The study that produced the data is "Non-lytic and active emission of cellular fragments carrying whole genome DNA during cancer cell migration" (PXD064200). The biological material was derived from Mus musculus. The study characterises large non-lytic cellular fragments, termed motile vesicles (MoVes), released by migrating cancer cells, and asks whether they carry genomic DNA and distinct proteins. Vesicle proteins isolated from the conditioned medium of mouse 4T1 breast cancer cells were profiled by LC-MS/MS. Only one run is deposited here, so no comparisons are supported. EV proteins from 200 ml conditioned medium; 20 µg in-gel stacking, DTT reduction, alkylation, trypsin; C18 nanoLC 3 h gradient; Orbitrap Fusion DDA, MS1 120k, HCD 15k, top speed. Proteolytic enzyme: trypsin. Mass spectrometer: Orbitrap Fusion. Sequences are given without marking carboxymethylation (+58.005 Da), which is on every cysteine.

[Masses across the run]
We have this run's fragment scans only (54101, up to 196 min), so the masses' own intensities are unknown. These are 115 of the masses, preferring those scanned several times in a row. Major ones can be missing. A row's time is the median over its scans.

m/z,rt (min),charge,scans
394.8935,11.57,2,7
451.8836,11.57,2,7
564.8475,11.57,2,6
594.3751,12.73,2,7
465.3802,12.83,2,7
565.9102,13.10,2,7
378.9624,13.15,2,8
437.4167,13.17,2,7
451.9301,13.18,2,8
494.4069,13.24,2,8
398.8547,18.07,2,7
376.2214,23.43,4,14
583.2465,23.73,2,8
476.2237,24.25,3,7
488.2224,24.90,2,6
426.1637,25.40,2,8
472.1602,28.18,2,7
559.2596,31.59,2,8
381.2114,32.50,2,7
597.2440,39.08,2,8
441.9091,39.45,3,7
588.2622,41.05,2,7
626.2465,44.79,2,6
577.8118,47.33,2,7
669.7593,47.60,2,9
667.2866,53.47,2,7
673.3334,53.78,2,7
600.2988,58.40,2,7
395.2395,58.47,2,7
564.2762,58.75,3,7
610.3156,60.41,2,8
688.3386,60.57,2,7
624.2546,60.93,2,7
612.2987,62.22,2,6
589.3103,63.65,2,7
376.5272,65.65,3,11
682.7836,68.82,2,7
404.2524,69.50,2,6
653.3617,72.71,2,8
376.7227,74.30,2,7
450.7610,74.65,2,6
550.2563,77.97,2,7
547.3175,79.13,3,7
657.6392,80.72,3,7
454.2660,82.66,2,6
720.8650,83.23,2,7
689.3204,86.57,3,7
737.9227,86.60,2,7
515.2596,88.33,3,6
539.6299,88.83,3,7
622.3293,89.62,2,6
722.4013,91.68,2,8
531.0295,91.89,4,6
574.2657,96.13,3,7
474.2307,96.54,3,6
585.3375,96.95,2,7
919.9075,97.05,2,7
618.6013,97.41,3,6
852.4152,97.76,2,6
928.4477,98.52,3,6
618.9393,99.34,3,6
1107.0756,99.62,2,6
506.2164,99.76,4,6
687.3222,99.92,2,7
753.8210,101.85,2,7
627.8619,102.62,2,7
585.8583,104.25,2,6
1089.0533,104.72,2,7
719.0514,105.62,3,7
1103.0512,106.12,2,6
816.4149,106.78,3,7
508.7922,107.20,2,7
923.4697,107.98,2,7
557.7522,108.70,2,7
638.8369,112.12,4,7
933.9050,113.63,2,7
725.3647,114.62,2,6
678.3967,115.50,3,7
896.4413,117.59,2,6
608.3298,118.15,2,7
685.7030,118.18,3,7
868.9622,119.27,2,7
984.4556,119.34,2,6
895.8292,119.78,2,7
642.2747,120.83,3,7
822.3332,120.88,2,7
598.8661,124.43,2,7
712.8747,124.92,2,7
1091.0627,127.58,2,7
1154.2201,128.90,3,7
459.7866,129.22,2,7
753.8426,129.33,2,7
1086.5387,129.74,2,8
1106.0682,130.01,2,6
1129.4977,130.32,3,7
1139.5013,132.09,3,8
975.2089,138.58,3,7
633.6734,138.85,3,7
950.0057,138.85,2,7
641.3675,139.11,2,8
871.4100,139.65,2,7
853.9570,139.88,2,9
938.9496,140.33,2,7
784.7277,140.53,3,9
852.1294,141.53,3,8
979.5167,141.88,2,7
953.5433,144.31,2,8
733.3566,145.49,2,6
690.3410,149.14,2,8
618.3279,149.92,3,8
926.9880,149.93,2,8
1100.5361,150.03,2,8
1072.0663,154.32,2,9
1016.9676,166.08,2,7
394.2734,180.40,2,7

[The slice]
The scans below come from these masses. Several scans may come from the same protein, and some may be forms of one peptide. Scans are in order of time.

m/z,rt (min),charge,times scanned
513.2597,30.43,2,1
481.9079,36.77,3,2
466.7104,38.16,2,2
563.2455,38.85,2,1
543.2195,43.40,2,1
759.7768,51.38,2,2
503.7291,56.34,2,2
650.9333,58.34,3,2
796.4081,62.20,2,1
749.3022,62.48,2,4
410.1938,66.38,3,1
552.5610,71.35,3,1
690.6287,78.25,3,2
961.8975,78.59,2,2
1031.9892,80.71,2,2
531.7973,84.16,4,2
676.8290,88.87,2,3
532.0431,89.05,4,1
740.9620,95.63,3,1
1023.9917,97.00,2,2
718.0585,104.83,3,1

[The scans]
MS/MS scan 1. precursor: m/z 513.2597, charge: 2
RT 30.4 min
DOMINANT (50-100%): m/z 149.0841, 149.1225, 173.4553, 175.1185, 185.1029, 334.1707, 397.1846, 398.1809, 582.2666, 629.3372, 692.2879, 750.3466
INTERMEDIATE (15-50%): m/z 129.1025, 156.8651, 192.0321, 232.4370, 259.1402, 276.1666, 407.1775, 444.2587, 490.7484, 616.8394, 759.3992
Matches:
1. [+27.9949]-RPDGQPATR 85%
From: Basement membrane-specific heparan sulfate proteoglycan core protein (Hspg2, Q05793)
What each peak is:
* 175.1185 = y1
* 185.1029 = b1
* 259.1402 = y2-17
* 276.1666 = y2
* 397.1846 = b3
* 444.2587 = y4
* 582.2666 = b5
* 629.3372 = y6
* 750.3466 = b7

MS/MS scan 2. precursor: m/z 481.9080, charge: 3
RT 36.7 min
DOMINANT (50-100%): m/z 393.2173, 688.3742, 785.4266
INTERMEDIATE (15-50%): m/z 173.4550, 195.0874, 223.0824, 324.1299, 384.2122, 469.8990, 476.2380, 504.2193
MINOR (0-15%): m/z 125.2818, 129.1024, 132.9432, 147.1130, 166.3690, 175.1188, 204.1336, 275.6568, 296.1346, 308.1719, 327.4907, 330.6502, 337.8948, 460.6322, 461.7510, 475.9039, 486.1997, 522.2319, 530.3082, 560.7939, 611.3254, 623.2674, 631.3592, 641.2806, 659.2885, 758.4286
Matches:
1. [+27.9949]-GHTPTHPGTLNQR 85%
From: Basement membrane-specific heparan sulfate proteoglycan core protein (Hspg2, Q05793)
What each peak is:
* 175.1188 = y1
* 195.0874 = a2
* 223.0824 = b2
* 296.1346 = a3
* 324.1299 = b3
* 384.2122 = y7-18(2+)
* 393.2173 = y7(2+)
* 461.7510 = y8(2+)
* 475.9039 = prec-18(3+)
* 476.2380 = prec-17(3+)
* 504.2193 = b5-18
* 522.2319 = b5
* 530.3082 = y4
* 560.7939 = y10(2+)
* 611.3254 = y11(2+)
* 631.3592 = y5
* 641.2806 = b6-18
* 659.2885 = b6
* 688.3742 = y6
* 785.4266 = y7

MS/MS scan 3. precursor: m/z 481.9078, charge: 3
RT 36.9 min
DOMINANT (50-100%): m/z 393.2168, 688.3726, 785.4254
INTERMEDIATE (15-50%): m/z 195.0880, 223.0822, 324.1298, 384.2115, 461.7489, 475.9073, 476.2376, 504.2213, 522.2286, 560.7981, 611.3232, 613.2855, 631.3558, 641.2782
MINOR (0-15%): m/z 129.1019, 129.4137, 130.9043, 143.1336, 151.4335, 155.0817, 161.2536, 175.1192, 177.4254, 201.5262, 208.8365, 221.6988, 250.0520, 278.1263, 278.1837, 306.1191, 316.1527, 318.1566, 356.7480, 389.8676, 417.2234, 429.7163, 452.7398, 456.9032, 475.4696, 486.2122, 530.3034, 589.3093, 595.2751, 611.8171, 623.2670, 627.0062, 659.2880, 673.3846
Same precursor as scan 2 and at about the same time. Recurring here: scan 2's y4, y5, y6, y7, y7(2+), y8(2+), y10(2+) and y11(2+).
Matches:
1. [+27.9949]-GHTPTHPGTLNQR 85%
From: Basement membrane-specific heparan sulfate proteoglycan core protein (Hspg2, Q05793)
What each peak is:
* 155.0817 = int. PG
* 175.1192 = y1
* 195.0880 = a2
* 223.0822 = b2
* 306.1191 = b3-18
* 324.1298 = b3
* 384.2115 = y7-18(2+)
* 393.2168 = y7(2+)
* 417.2234 = y3
* 452.7398 = y8-18(2+)
* 461.7489 = y8(2+)
* 475.9073 = prec-18(3+)
* 476.2376 = prec-17(3+)
* 504.2213 = b5-18
* 522.2286 = b5
* 530.3034 = y4
* 560.7981 = y10(2+)
* 611.3232 = y11(2+)
* 631.3558 = y5
* 641.2782 = b6-18
* 659.2880 = b6
* 688.3726 = y6
* 785.4254 = y7

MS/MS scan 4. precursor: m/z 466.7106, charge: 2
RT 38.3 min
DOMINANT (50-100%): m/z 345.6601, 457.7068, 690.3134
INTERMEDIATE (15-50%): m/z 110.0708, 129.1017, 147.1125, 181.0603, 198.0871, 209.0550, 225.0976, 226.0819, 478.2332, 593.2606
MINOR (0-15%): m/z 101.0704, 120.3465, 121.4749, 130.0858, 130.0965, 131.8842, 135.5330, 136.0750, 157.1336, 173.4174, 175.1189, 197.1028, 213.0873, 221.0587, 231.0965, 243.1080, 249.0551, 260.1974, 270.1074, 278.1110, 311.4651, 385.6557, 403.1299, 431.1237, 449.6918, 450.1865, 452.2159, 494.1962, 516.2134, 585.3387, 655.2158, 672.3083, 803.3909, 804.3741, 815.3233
Matches:
1. QNPDGCLK 95%
From: Basement membrane-specific heparan sulfate proteoglycan core protein (Hspg2, Q05793)
What each peak is:
* 101.0704 = a1
* 129.1017 = y1-18
* 130.0858 = y1-17
* 147.1125 = y1
* 213.0873 = int. PD
* 225.0976 = b2-18
* 226.0819 = b2-17
* 243.1080 = b2
* 260.1974 = y2
* 270.1074 = int. PDG
* 345.6601 = y6(2+)
* 431.1237 = int. PDGC
* 457.7068 = prec-18(2+)
* 478.2332 = y4
* 494.1962 = b5-18
* 593.2606 = y5
* 655.2158 = b6-18
* 672.3083 = y6-18
* 690.3134 = y6

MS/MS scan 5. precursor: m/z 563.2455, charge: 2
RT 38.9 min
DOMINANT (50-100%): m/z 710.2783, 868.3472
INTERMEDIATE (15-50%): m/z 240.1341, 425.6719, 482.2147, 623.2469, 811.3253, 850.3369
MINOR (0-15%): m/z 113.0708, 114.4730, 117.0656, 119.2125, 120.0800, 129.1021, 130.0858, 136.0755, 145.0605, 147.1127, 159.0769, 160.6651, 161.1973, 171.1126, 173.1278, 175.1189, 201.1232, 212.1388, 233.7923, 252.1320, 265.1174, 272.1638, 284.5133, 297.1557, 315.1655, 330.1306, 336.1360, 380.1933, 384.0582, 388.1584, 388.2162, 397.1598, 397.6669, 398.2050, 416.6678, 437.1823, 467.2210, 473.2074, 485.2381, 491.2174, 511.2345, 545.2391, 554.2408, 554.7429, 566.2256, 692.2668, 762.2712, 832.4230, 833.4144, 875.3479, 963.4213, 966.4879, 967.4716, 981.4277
Matches:
1. GSLGTSGETCR 99%
From: Basement membrane-specific heparan sulfate proteoglycan core protein (Hspg2, Q05793)
What each peak is:
* 117.0656 = a2
* 145.0605 = b2
* 159.0769 = int. GT
* 171.1126 = int. LG
* 173.1278 = int. SL-28
* 175.1189 = y1
* 201.1232 = int. SL
* 240.1341 = b3-18
* 297.1557 = b4-18
* 315.1655 = b4
* 336.1360 = y2
* 397.1598 = y7-18(2+)
* 398.2050 = b5-18
* 425.6719 = y8-18(2+)
* 437.1823 = y3
* 482.2147 = y9-18(2+)
* 485.2381 = b6-18
* 491.2174 = y9(2+)
* 554.2408 = prec-18(2+)
* 554.7429 = prec-18(2+) iso1
* 566.2256 = y4
* 623.2469 = y5
* 692.2668 = y6-18
* 710.2783 = y6
* 811.3253 = y7
* 850.3369 = y8-18
* 868.3472 = y8
* 963.4213 = y9-18
* 981.4277 = y9

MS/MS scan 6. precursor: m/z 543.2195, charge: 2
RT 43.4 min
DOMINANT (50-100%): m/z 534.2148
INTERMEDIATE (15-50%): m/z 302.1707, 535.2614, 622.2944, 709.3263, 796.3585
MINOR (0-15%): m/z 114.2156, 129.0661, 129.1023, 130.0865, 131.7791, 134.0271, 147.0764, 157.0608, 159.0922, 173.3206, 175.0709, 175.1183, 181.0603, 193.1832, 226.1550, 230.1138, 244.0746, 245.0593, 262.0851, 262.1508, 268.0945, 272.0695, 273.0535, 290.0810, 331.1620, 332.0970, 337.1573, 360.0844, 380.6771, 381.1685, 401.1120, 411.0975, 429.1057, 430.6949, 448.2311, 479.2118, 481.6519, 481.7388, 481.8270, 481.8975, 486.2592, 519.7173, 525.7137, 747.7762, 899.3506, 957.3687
Matches:
1. QCSSSSWSR 99%
From: Basement membrane-specific heparan sulfate proteoglycan core protein (Hspg2, Q05793)
What each peak is:
* 147.0764 = int. SS-28
* 157.0608 = int. SS-18
* 159.0922 = imm W
* 175.0709 = int. SS
* 175.1183 = y1
* 262.0851 = a2
* 262.1508 = y2
* 272.0695 = b2-18
* 273.0535 = b2-17
* 290.0810 = b2
* 360.0844 = b3-17
* 448.2311 = y3
* 534.2148 = prec-18(2+)
* 535.2614 = y4
* 622.2944 = y5
* 709.3263 = y6
* 796.3585 = y7
* 957.3687 = y8

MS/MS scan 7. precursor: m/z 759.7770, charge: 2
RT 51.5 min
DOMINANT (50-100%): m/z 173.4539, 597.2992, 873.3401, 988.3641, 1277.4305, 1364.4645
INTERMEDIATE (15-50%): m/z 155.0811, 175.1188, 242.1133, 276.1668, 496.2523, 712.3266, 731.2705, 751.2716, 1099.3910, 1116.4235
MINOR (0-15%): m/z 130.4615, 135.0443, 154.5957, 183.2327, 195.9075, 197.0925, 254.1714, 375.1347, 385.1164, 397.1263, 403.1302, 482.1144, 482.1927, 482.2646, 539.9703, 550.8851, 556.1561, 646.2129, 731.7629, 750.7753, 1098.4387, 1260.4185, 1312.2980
Matches:
1. GPSCQDCDTGYTR 99%
From: Basement membrane-specific heparan sulfate proteoglycan core protein (Hspg2, Q05793)
What each peak is:
* 155.0811 = b2
* 175.1188 = y1
* 242.1133 = b3
* 276.1668 = y2
* 375.1347 = a4
* 385.1164 = b4-18
* 403.1302 = b4
* 496.2523 = y4
* 597.2992 = y5
* 646.2129 = b6
* 712.3266 = y6
* 731.2705 = y12(2+)
* 750.7753 = prec-18(2+)
* 751.2716 = prec-17(2+)
* 873.3401 = y7
* 988.3641 = y8
* 1099.3910 = y9-17
* 1116.4235 = y9
* 1260.4185 = y10-17
* 1277.4305 = y10
* 1364.4645 = y11

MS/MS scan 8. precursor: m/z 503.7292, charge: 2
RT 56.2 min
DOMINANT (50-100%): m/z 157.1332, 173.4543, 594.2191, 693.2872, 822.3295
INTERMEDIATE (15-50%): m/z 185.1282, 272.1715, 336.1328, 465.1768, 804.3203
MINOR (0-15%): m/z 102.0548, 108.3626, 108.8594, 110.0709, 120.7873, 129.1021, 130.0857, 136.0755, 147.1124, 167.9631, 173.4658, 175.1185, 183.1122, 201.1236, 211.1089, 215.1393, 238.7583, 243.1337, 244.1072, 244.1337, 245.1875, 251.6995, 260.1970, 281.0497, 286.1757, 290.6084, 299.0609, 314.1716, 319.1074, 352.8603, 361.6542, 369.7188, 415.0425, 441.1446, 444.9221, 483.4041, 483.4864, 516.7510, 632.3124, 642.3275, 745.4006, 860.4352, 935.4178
Matches:
1. ALEVEECR 99%
From: Basement membrane-specific heparan sulfate proteoglycan core protein (Hspg2, Q05793)
What each peak is:
* 102.0548 = imm E
* 157.1332 = a2
* 175.1185 = y1
* 185.1282 = b2
* 215.1393 = int. LE-28
* 243.1337 = int. LE
* 286.1757 = a3
* 314.1716 = b3
* 319.1074 = y2-17
* 336.1328 = y2
* 465.1768 = y3
* 594.2191 = y4
* 693.2872 = y5
* 804.3203 = y6-18
* 822.3295 = y6
* 935.4178 = y7

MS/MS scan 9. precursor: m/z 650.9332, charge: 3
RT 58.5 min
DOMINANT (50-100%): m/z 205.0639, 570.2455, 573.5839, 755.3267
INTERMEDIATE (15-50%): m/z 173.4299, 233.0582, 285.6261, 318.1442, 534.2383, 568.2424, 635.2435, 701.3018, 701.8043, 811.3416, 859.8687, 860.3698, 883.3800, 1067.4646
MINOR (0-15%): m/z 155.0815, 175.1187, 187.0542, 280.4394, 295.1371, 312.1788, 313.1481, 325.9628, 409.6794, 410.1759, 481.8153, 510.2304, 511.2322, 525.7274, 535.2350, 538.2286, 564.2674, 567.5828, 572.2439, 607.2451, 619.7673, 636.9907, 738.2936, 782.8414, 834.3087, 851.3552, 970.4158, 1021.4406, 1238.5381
Matches:
1. CAPGYYGNPSQGQPCHR 99%
From: Basement membrane-specific heparan sulfate proteoglycan core protein (Hspg2, Q05793)
What each peak is:
* 155.0815 = int. PG
* 175.1187 = y1
* 205.0639 = a2
* 233.0582 = b2
* 285.6261 = y4(2+)
* 312.1788 = y2
* 313.1481 = int. PSQ
* 318.1442 = int. PGY
* 525.7274 = y9-17(2+)
* 534.2383 = y9(2+)
* 538.2286 = int. PGYYG
* 570.2455 = y4
* 573.5839 = y15(3+)
* 619.7673 = y11(2+)
* 701.3018 = y12(2+)
* 701.8043 = y12(2+) iso1
* 738.2936 = y6-17
* 755.3267 = y6
* 782.8414 = y13(2+)
* 811.3416 = y14(2+)
* 851.3552 = y15-17(2+)
* 859.8687 = y15(2+)
* 860.3698 = y15(2+) iso1
* 883.3800 = y7
* 970.4158 = y8
* 1067.4646 = y9
* 1238.5381 = y11

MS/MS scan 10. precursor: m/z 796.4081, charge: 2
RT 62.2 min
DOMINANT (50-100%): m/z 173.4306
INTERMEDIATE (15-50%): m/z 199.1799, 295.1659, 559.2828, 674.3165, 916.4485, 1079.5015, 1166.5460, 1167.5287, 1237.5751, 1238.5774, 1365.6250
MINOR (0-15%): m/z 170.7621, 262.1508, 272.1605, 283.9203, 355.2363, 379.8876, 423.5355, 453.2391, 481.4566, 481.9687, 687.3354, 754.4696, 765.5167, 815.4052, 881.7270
Matches:
1. LIQASYTQQPAESR 99%
From: Basement membrane-specific heparan sulfate proteoglycan core protein (Hspg2, Q05793)
What each peak is:
* 199.1799 = a2
* 262.1508 = y2
* 355.2363 = b3
* 559.2828 = y5
* 674.3165 = y12-18(2+)
* 687.3354 = y6
* 815.4052 = y7
* 916.4485 = y8
* 1079.5015 = y9
* 1166.5460 = y10
* 1237.5751 = y11
* 1238.5774 = y11 iso1
* 1365.6250 = y12

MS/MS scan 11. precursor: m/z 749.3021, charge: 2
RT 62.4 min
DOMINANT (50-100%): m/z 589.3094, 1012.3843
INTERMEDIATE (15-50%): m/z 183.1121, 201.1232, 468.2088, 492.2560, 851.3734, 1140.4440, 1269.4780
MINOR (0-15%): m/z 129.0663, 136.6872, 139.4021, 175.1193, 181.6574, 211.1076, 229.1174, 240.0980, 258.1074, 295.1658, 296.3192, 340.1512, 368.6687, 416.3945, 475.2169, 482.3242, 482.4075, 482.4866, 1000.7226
Matches:
1. EVEQCTCPPGYR 99%
From: Basement membrane-specific heparan sulfate proteoglycan core protein (Hspg2, Q05793)
What each peak is:
* 175.1193 = y1
* 201.1232 = a2
* 211.1076 = b2-18
* 229.1174 = b2
* 240.0980 = int. EQ-18
* 258.1074 = int. EQ
* 340.1512 = b3-18
* 468.2088 = b4-18
* 492.2560 = y4
* 589.3094 = y5
* 851.3734 = y7
* 1012.3843 = y8
* 1140.4440 = y9
* 1269.4780 = y10

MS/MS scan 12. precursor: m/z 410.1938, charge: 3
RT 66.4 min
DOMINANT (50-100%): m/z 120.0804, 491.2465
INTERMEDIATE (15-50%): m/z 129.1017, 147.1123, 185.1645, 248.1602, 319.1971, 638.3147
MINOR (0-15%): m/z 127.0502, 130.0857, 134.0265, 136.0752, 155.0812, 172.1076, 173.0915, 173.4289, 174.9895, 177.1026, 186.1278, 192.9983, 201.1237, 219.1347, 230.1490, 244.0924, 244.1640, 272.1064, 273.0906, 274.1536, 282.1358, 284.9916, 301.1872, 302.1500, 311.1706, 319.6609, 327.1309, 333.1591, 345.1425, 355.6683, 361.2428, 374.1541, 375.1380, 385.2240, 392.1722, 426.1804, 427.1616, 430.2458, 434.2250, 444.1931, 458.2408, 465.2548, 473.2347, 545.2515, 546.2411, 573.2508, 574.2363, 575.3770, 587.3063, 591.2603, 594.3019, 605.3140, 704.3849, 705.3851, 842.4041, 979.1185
Matches:
1. CKPGFFGDATK 99%
From: Basement membrane-specific heparan sulfate proteoglycan core protein (Hspg2, Q05793)
What each peak is:
* 120.0804 = imm F
* 129.1017 = y1-18
* 130.0857 = y1-17
* 134.0265 = a1
* 147.1123 = y1
* 155.0812 = int. PG
* 173.0915 = int. AT
* 230.1490 = y2-18
* 244.0924 = int. GDA
* 248.1602 = y2
* 272.1064 = b2-18
* 273.0906 = b2-17
* 301.1872 = y3-18
* 302.1500 = int. PGF
* 319.1971 = y3
* 319.6609 = y6(2+)
* 345.1425 = int. GDAT
* 426.1804 = b4-18
* 427.1616 = b4-17
* 430.2458 = int. KPGF
* 434.2250 = y4
* 444.1931 = b4
* 473.2347 = y5-18
* 491.2465 = y5
* 573.2508 = b5-18
* 574.2363 = b5-17
* 591.2603 = b5
* 638.3147 = y6
* 842.4041 = y8

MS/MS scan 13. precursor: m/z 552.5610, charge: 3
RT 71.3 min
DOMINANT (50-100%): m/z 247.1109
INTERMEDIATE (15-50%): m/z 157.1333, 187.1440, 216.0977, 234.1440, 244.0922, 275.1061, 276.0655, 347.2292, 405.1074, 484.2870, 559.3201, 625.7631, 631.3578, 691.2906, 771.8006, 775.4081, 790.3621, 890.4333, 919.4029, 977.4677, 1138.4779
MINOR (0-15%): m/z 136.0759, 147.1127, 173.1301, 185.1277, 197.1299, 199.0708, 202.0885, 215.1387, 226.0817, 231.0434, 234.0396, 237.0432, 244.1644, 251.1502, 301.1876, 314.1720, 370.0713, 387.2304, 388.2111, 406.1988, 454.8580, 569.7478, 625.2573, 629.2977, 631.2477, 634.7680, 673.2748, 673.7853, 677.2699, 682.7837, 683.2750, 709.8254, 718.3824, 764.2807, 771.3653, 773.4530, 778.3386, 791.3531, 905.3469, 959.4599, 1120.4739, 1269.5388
Matches:
1. LCNECSDGSFHLSK 99%
From: Basement membrane-specific heparan sulfate proteoglycan core protein (Hspg2, Q05793)
What each peak is:
* 147.1127 = y1
* 216.0977 = int. NE-28
* 226.0817 = int. NE-18
* 234.1440 = y2
* 244.0922 = int. NE
* 247.1109 = a2
* 251.1502 = int. HL
* 275.1061 = b2
* 276.0655 = int. CN
* 347.2292 = y3
* 388.2111 = y7(2+)
* 405.1074 = int. CNE
* 484.2870 = y4
* 569.7478 = y10(2+)
* 625.2573 = y11-18(2+)
* 625.7631 = y11-17(2+)
* 631.3578 = y5
* 682.7837 = y12-17(2+)
* 691.2906 = y12(2+)
* 718.3824 = y6
* 771.8006 = y13(2+)
* 775.4081 = y7
* 890.4333 = y8
* 959.4599 = y9-18
* 977.4677 = y9
* 1120.4739 = y10-18
* 1138.4779 = y10

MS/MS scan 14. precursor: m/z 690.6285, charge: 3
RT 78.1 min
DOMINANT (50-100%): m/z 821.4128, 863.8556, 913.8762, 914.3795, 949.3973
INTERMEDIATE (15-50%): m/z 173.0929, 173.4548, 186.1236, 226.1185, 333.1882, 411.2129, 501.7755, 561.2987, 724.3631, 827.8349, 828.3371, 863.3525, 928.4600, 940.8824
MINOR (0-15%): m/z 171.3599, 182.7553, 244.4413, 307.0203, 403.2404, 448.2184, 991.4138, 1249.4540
Matches:
1. ATATACRPCPCPYIDASR 99%
From: Basement membrane-specific heparan sulfate proteoglycan core protein (Hspg2, Q05793)
What each peak is:
* 173.0929 = b2
* 226.1185 = b3-18
* 333.1882 = y3
* 411.2129 = y7(2+)
* 448.2184 = y4
* 561.2987 = y5
* 724.3631 = y6
* 821.4128 = y7
* 827.8349 = y13(2+)
* 828.3371 = y13(2+) iso1
* 863.3525 = y14(2+)
* 863.8556 = y14(2+) iso1
* 913.8762 = y15(2+)
* 914.3795 = y15(2+) iso1
* 940.8824 = y16-17(2+)
* 949.3973 = y16(2+)
* 991.4138 = b9
* 1249.4540 = b11

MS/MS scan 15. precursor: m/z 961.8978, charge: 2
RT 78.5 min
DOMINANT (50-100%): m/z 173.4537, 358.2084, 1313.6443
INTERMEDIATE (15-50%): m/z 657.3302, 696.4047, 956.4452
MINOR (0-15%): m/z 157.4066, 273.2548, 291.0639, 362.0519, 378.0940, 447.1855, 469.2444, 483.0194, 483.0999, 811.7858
Matches:
1. CESCAPGYEGNPIQPGGK 90%
From: Basement membrane-specific heparan sulfate proteoglycan core protein (Hspg2, Q05793)
What each peak is:
* 291.0639 = b2
* 358.2084 = y4
* 378.0940 = b3
* 447.1855 = int. PGYE
* 469.2444 = y5-17
* 657.3302 = y13(2+)
* 696.4047 = y7
* 1313.6443 = y13

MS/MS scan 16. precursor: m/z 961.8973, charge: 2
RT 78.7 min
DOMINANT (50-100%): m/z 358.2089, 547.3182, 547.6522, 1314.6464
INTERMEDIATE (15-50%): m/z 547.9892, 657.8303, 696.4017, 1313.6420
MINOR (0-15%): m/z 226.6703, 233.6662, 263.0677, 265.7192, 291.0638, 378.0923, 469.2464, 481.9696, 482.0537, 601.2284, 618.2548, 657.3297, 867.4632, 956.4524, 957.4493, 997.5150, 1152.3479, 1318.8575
The same precursor as scan 15 and at about the same time. Recurring here: that scan's b2, b3, y4, y7, y13 and y13(2+).
Matches:
1. CESCAPGYEGNPIQPGGK 90%
From: Basement membrane-specific heparan sulfate proteoglycan core protein (Hspg2, Q05793)
What each peak is:
* 263.0677 = a2
* 291.0638 = b2
* 358.2089 = y4
* 378.0923 = b3
* 469.2464 = y5-17
* 657.3297 = y13(2+)
* 696.4017 = y7
* 867.4632 = y9
* 1313.6420 = y13
* 1314.6464 = y13 iso1

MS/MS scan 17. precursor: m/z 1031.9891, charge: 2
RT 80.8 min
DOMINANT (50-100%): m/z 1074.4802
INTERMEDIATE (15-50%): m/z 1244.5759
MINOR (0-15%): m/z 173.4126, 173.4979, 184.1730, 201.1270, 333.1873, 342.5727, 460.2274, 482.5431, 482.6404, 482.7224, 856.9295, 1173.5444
Matches:
1. LSGISM[+15.9949]DVAVPENTGQDSAR 90%
From: Basement membrane-specific heparan sulfate proteoglycan core protein (Hspg2, Q05793)
What each peak is:
* 333.1873 = y3
* 1074.4802 = y10
* 1173.5444 = y11
* 1244.5759 = y12

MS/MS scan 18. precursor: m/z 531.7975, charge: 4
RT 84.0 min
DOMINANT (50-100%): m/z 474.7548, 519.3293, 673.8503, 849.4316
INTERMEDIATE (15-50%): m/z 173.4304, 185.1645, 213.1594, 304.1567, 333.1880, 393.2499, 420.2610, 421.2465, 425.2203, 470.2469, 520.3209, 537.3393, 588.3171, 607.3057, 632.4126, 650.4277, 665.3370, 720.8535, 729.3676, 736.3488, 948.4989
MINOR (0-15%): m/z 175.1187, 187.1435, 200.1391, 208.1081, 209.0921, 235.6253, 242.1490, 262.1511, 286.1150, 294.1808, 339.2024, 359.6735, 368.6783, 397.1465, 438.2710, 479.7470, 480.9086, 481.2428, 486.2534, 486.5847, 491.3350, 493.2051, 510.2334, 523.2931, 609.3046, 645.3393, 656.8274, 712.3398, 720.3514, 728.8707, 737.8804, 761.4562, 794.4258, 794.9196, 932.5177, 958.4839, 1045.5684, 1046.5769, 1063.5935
Matches:
1. QPLVVLQGNNIVLEHHASR 99%
From: Basement membrane-specific heparan sulfate proteoglycan core protein (Hspg2, Q05793)
What each peak is:
* 175.1187 = y1
* 185.1645 = int. LV-28
* 208.1081 = b2-18
* 209.0921 = b2-17
* 213.1594 = int. LV
* 235.6253 = y4(2+)
* 242.1490 = int. LQ
* 262.1511 = y2
* 286.1150 = int. GNN
* 304.1567 = y5(2+)
* 333.1880 = y3
* 339.2024 = b3
* 359.6735 = y6-18(2+)
* 368.6783 = y6(2+)
* 420.2610 = b4-18
* 421.2465 = b4-17
* 425.2203 = y7(2+)
* 438.2710 = b4
* 470.2469 = y4
* 474.7548 = y8(2+)
* 519.3293 = b5-18
* 537.3393 = b5
* 588.3171 = y10(2+)
* 607.3057 = y5
* 632.4126 = b6-18
* 645.3393 = y11(2+)
* 650.4277 = b6
* 665.3370 = y12-17(2+)
* 673.8503 = y12(2+)
* 728.8707 = y13-18(2+)
* 729.3676 = y13-17(2+)
* 736.3488 = y6
* 737.8804 = y13(2+)
* 761.4562 = b7-17
* 794.4258 = y14(2+)
* 849.4316 = y7
* 932.5177 = b9-17
* 948.4989 = y8
* 1063.5935 = b10

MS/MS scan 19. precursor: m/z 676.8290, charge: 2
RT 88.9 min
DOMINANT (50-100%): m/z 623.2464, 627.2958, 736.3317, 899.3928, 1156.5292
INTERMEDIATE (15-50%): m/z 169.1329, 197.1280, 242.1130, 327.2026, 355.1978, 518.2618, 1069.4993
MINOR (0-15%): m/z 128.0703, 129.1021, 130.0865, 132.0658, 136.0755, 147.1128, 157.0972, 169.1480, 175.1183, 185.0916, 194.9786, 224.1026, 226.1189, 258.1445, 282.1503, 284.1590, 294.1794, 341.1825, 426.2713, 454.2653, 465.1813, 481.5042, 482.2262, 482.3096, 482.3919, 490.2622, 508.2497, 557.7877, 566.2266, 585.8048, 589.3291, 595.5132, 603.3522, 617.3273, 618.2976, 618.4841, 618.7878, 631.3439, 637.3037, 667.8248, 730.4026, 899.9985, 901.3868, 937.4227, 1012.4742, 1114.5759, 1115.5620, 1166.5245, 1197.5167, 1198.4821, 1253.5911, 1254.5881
Matches:
1. VPSGLYLGTCER 99%
From: Basement membrane-specific heparan sulfate proteoglycan core protein (Hspg2, Q05793)
What each peak is:
* 136.0755 = imm Y
* 157.0972 = int. PS-28
* 169.1329 = a2
* 175.1183 = y1
* 185.0916 = int. PS
* 197.1280 = b2
* 224.1026 = int. PSG-18
* 242.1130 = int. PSG
* 258.1445 = int. SGL
* 284.1590 = b3
* 341.1825 = b4
* 355.1978 = int. PSGL
* 426.2713 = a5
* 454.2653 = b5
* 465.1813 = y3
* 518.2618 = int. PSGLY
* 566.2266 = y4
* 617.3273 = b6
* 618.2976 = y11-18(2+)
* 618.7878 = y11-17(2+)
* 623.2464 = y5
* 627.2958 = y11(2+)
* 631.3439 = int. PSGLYL
* 667.8248 = prec-18(2+)
* 730.4026 = b7
* 736.3317 = y6
* 899.3928 = y7
* 1012.4742 = y8
* 1069.4993 = y9
* 1156.5292 = y10
* 1253.5911 = y11
* 1254.5881 = y11 iso1

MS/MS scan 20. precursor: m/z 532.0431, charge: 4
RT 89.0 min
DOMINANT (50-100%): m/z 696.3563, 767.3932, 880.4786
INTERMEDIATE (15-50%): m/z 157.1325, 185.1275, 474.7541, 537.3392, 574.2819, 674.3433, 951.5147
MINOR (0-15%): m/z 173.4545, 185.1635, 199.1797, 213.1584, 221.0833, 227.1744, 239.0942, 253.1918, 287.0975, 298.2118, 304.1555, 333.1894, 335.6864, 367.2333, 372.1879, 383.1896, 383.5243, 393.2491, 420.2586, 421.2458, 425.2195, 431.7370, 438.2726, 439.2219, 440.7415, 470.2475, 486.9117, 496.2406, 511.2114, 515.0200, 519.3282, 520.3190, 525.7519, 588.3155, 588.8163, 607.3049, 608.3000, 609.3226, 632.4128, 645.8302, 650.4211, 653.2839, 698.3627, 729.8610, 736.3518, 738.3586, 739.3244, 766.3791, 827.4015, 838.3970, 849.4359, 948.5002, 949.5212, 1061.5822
Against scan 18, this peptide measures about 0.98 Da heavier. Shared peaks include that scan's y5, y5(2+), y6, y7, y7(2+), y8, y8(2+) and y10(2+). Moved by the same mass, divided by the ion's charge: that scan's y11(2+) to 645.8302, y12(2+) to 674.3433, y13(2+) to 738.3586.
Matches:
1. QPLVVLQGN[+0.9840]NIVLEHHASR 75%
2. QPLVVLQGNN[+0.9840]IVLEHHASR 25%
From: Basement membrane-specific heparan sulfate proteoglycan core protein (Hspg2, Q05793)
What each peak is, taking the likeliest candidate:
* 287.0975 = int. GN[+0.9840]N
* 304.1555 = y5(2+)
* 333.1894 = y3
* 420.2586 = b4-18
* 421.2458 = b4-17
* 425.2195 = y7(2+)
* 438.2726 = b4
* 470.2475 = y4
* 474.7541 = y8(2+)
* 519.3282 = b5-18
* 520.3190 = b5-17
* 537.3392 = b5
* 588.3155 = y10(2+)
* 588.8163 = y10(2+) iso1
* 607.3049 = y5
* 632.4128 = b6-18
* 645.8302 = y11(2+)
* 650.4211 = b6
* 674.3433 = y12(2+)
* 729.8610 = y13-17(2+)
* 736.3518 = y6
* 738.3586 = y13(2+)
* 849.4359 = y7
* 948.5002 = y8
* 1061.5822 = y9

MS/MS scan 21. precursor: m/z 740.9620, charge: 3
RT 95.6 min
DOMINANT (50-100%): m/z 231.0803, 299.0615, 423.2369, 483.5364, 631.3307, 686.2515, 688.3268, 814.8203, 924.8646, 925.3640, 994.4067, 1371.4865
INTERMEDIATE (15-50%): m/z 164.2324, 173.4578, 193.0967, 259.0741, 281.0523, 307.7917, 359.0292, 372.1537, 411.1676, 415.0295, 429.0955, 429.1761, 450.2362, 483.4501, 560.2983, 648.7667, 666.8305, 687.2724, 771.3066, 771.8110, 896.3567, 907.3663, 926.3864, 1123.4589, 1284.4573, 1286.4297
Matches:
1. CPIGYSGLSCESCDAHFTR at M+1 99%
From: Basement membrane-specific heparan sulfate proteoglycan core protein (Hspg2, Q05793)
What each peak is:
* 231.0803 = a2
* 259.0741 = b2
* 372.1537 = b3
* 411.1676 = b4-18
* 423.2369 = y3
* 429.1761 = b4
* 560.2983 = y4
* 631.3307 = y5
* 686.2515 = y11(2+)
* 771.3066 = y13(2+)
* 771.8110 = y13(2+) iso1
* 814.8203 = y14(2+)
* 896.3567 = y15(2+)
* 907.3663 = y7
* 924.8646 = y16(2+)
* 925.3640 = y16(2+) iso1
* 994.4067 = y8
* 1123.4589 = y9
* 1284.4573 = y10
* 1371.4865 = y11

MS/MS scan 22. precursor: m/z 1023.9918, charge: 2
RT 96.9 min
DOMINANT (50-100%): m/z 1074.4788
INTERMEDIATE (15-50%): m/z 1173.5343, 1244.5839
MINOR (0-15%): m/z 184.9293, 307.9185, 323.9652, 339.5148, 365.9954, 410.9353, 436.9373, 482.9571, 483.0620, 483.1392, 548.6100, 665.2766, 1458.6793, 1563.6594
Against scan 17, this peptide measures about 15.99 Da lighter. Shared peaks include that scan's y10, y11 and y12.
Matches:
1. LSGISMDVAVPENTGQDSAR 60%
From: Basement membrane-specific heparan sulfate proteoglycan core protein (Hspg2, Q05793), if the peptide is right
What each peak is:
* 1074.4788 = y10
* 1173.5343 = y11
* 1244.5839 = y12
* 1458.6793 = y14

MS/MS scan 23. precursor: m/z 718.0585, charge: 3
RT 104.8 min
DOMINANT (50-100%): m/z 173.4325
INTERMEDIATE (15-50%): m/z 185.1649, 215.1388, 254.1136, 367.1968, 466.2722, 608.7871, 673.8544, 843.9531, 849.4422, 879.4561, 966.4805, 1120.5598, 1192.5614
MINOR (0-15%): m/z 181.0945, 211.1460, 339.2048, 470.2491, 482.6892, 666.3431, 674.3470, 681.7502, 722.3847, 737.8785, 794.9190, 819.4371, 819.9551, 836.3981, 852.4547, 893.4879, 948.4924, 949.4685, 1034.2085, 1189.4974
Matches:
1. [+27.9949]-QPLVVLQGNNIVLEHHASR 40%
From: Basement membrane-specific heparan sulfate proteoglycan core protein (Hspg2, Q05793), if the peptide is right
What each peak is:
* 254.1136 = b2
* 339.2048 = a3
* 367.1968 = b3
* 466.2722 = b4
* 470.2491 = y4
* 673.8544 = y12(2+)
* 737.8785 = y13(2+)
* 843.9531 = y15(2+)
* 849.4422 = y7
* 893.4879 = y16(2+)
* 948.4924 = y8

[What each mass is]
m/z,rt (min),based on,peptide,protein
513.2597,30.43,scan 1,[+27.9949]-RPDGQPATR,Hspg2
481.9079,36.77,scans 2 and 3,[+27.9949]-GHTPTHPGTLNQR,Hspg2
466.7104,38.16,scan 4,QNPDGCLK,Hspg2
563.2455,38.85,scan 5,GSLGTSGETCR,Hspg2
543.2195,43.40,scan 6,QCSSSSWSR,Hspg2
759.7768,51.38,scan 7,GPSCQDCDTGYTR,Hspg2
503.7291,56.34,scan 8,ALEVEECR,Hspg2
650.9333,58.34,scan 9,CAPGYYGNPSQGQPCHR,Hspg2
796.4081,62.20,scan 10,LIQASYTQQPAESR,Hspg2
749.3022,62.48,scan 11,EVEQCTCPPGYR,Hspg2
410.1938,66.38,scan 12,CKPGFFGDATK,Hspg2
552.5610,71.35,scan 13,LCNECSDGSFHLSK,Hspg2
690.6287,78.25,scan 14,ATATACRPCPCPYIDASR,Hspg2
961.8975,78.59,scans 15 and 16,CESCAPGYEGNPIQPGGK,Hspg2
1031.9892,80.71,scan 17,LSGISM[+15.9949]DVAVPENTGQDSAR,Hspg2
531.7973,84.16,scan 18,QPLVVLQGNNIVLEHHASR,Hspg2
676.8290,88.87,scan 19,VPSGLYLGTCER,Hspg2
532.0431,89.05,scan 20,QPLVVLQGN[+0.9840]NIVLEHHASR (site uncertain),Hspg2
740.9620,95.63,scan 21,CPIGYSGLSCESCDAHFTR at M+1,Hspg2
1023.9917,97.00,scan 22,LSGISMDVAVPENTGQDSAR (uncertain),"Hspg2, if the peptide is right"
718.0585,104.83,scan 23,[+27.9949]-QPLVVLQGNNIVLEHHASR (only a guess),"Hspg2, if the peptide is right"

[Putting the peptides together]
- Scans 1, 2, 3, 4, 5, 6, 7, 8, 9, 10, 11, 12, 13, 14, 15, 16, 17, 18, 19, 20 and 21: 18 peptides of Basement membrane-specific heparan sulfate proteoglycan core protein (Hspg2, Q05793). These scans cover residues 648-660, 733-751, 795-823, 851-868, 883-893, 902-923, 932-940, 1027-1045, 1066-1074, 1088-1158, 1249-1265 and 1524-1531 of its 3707 residues. Scans 22 and 23 may belong here too.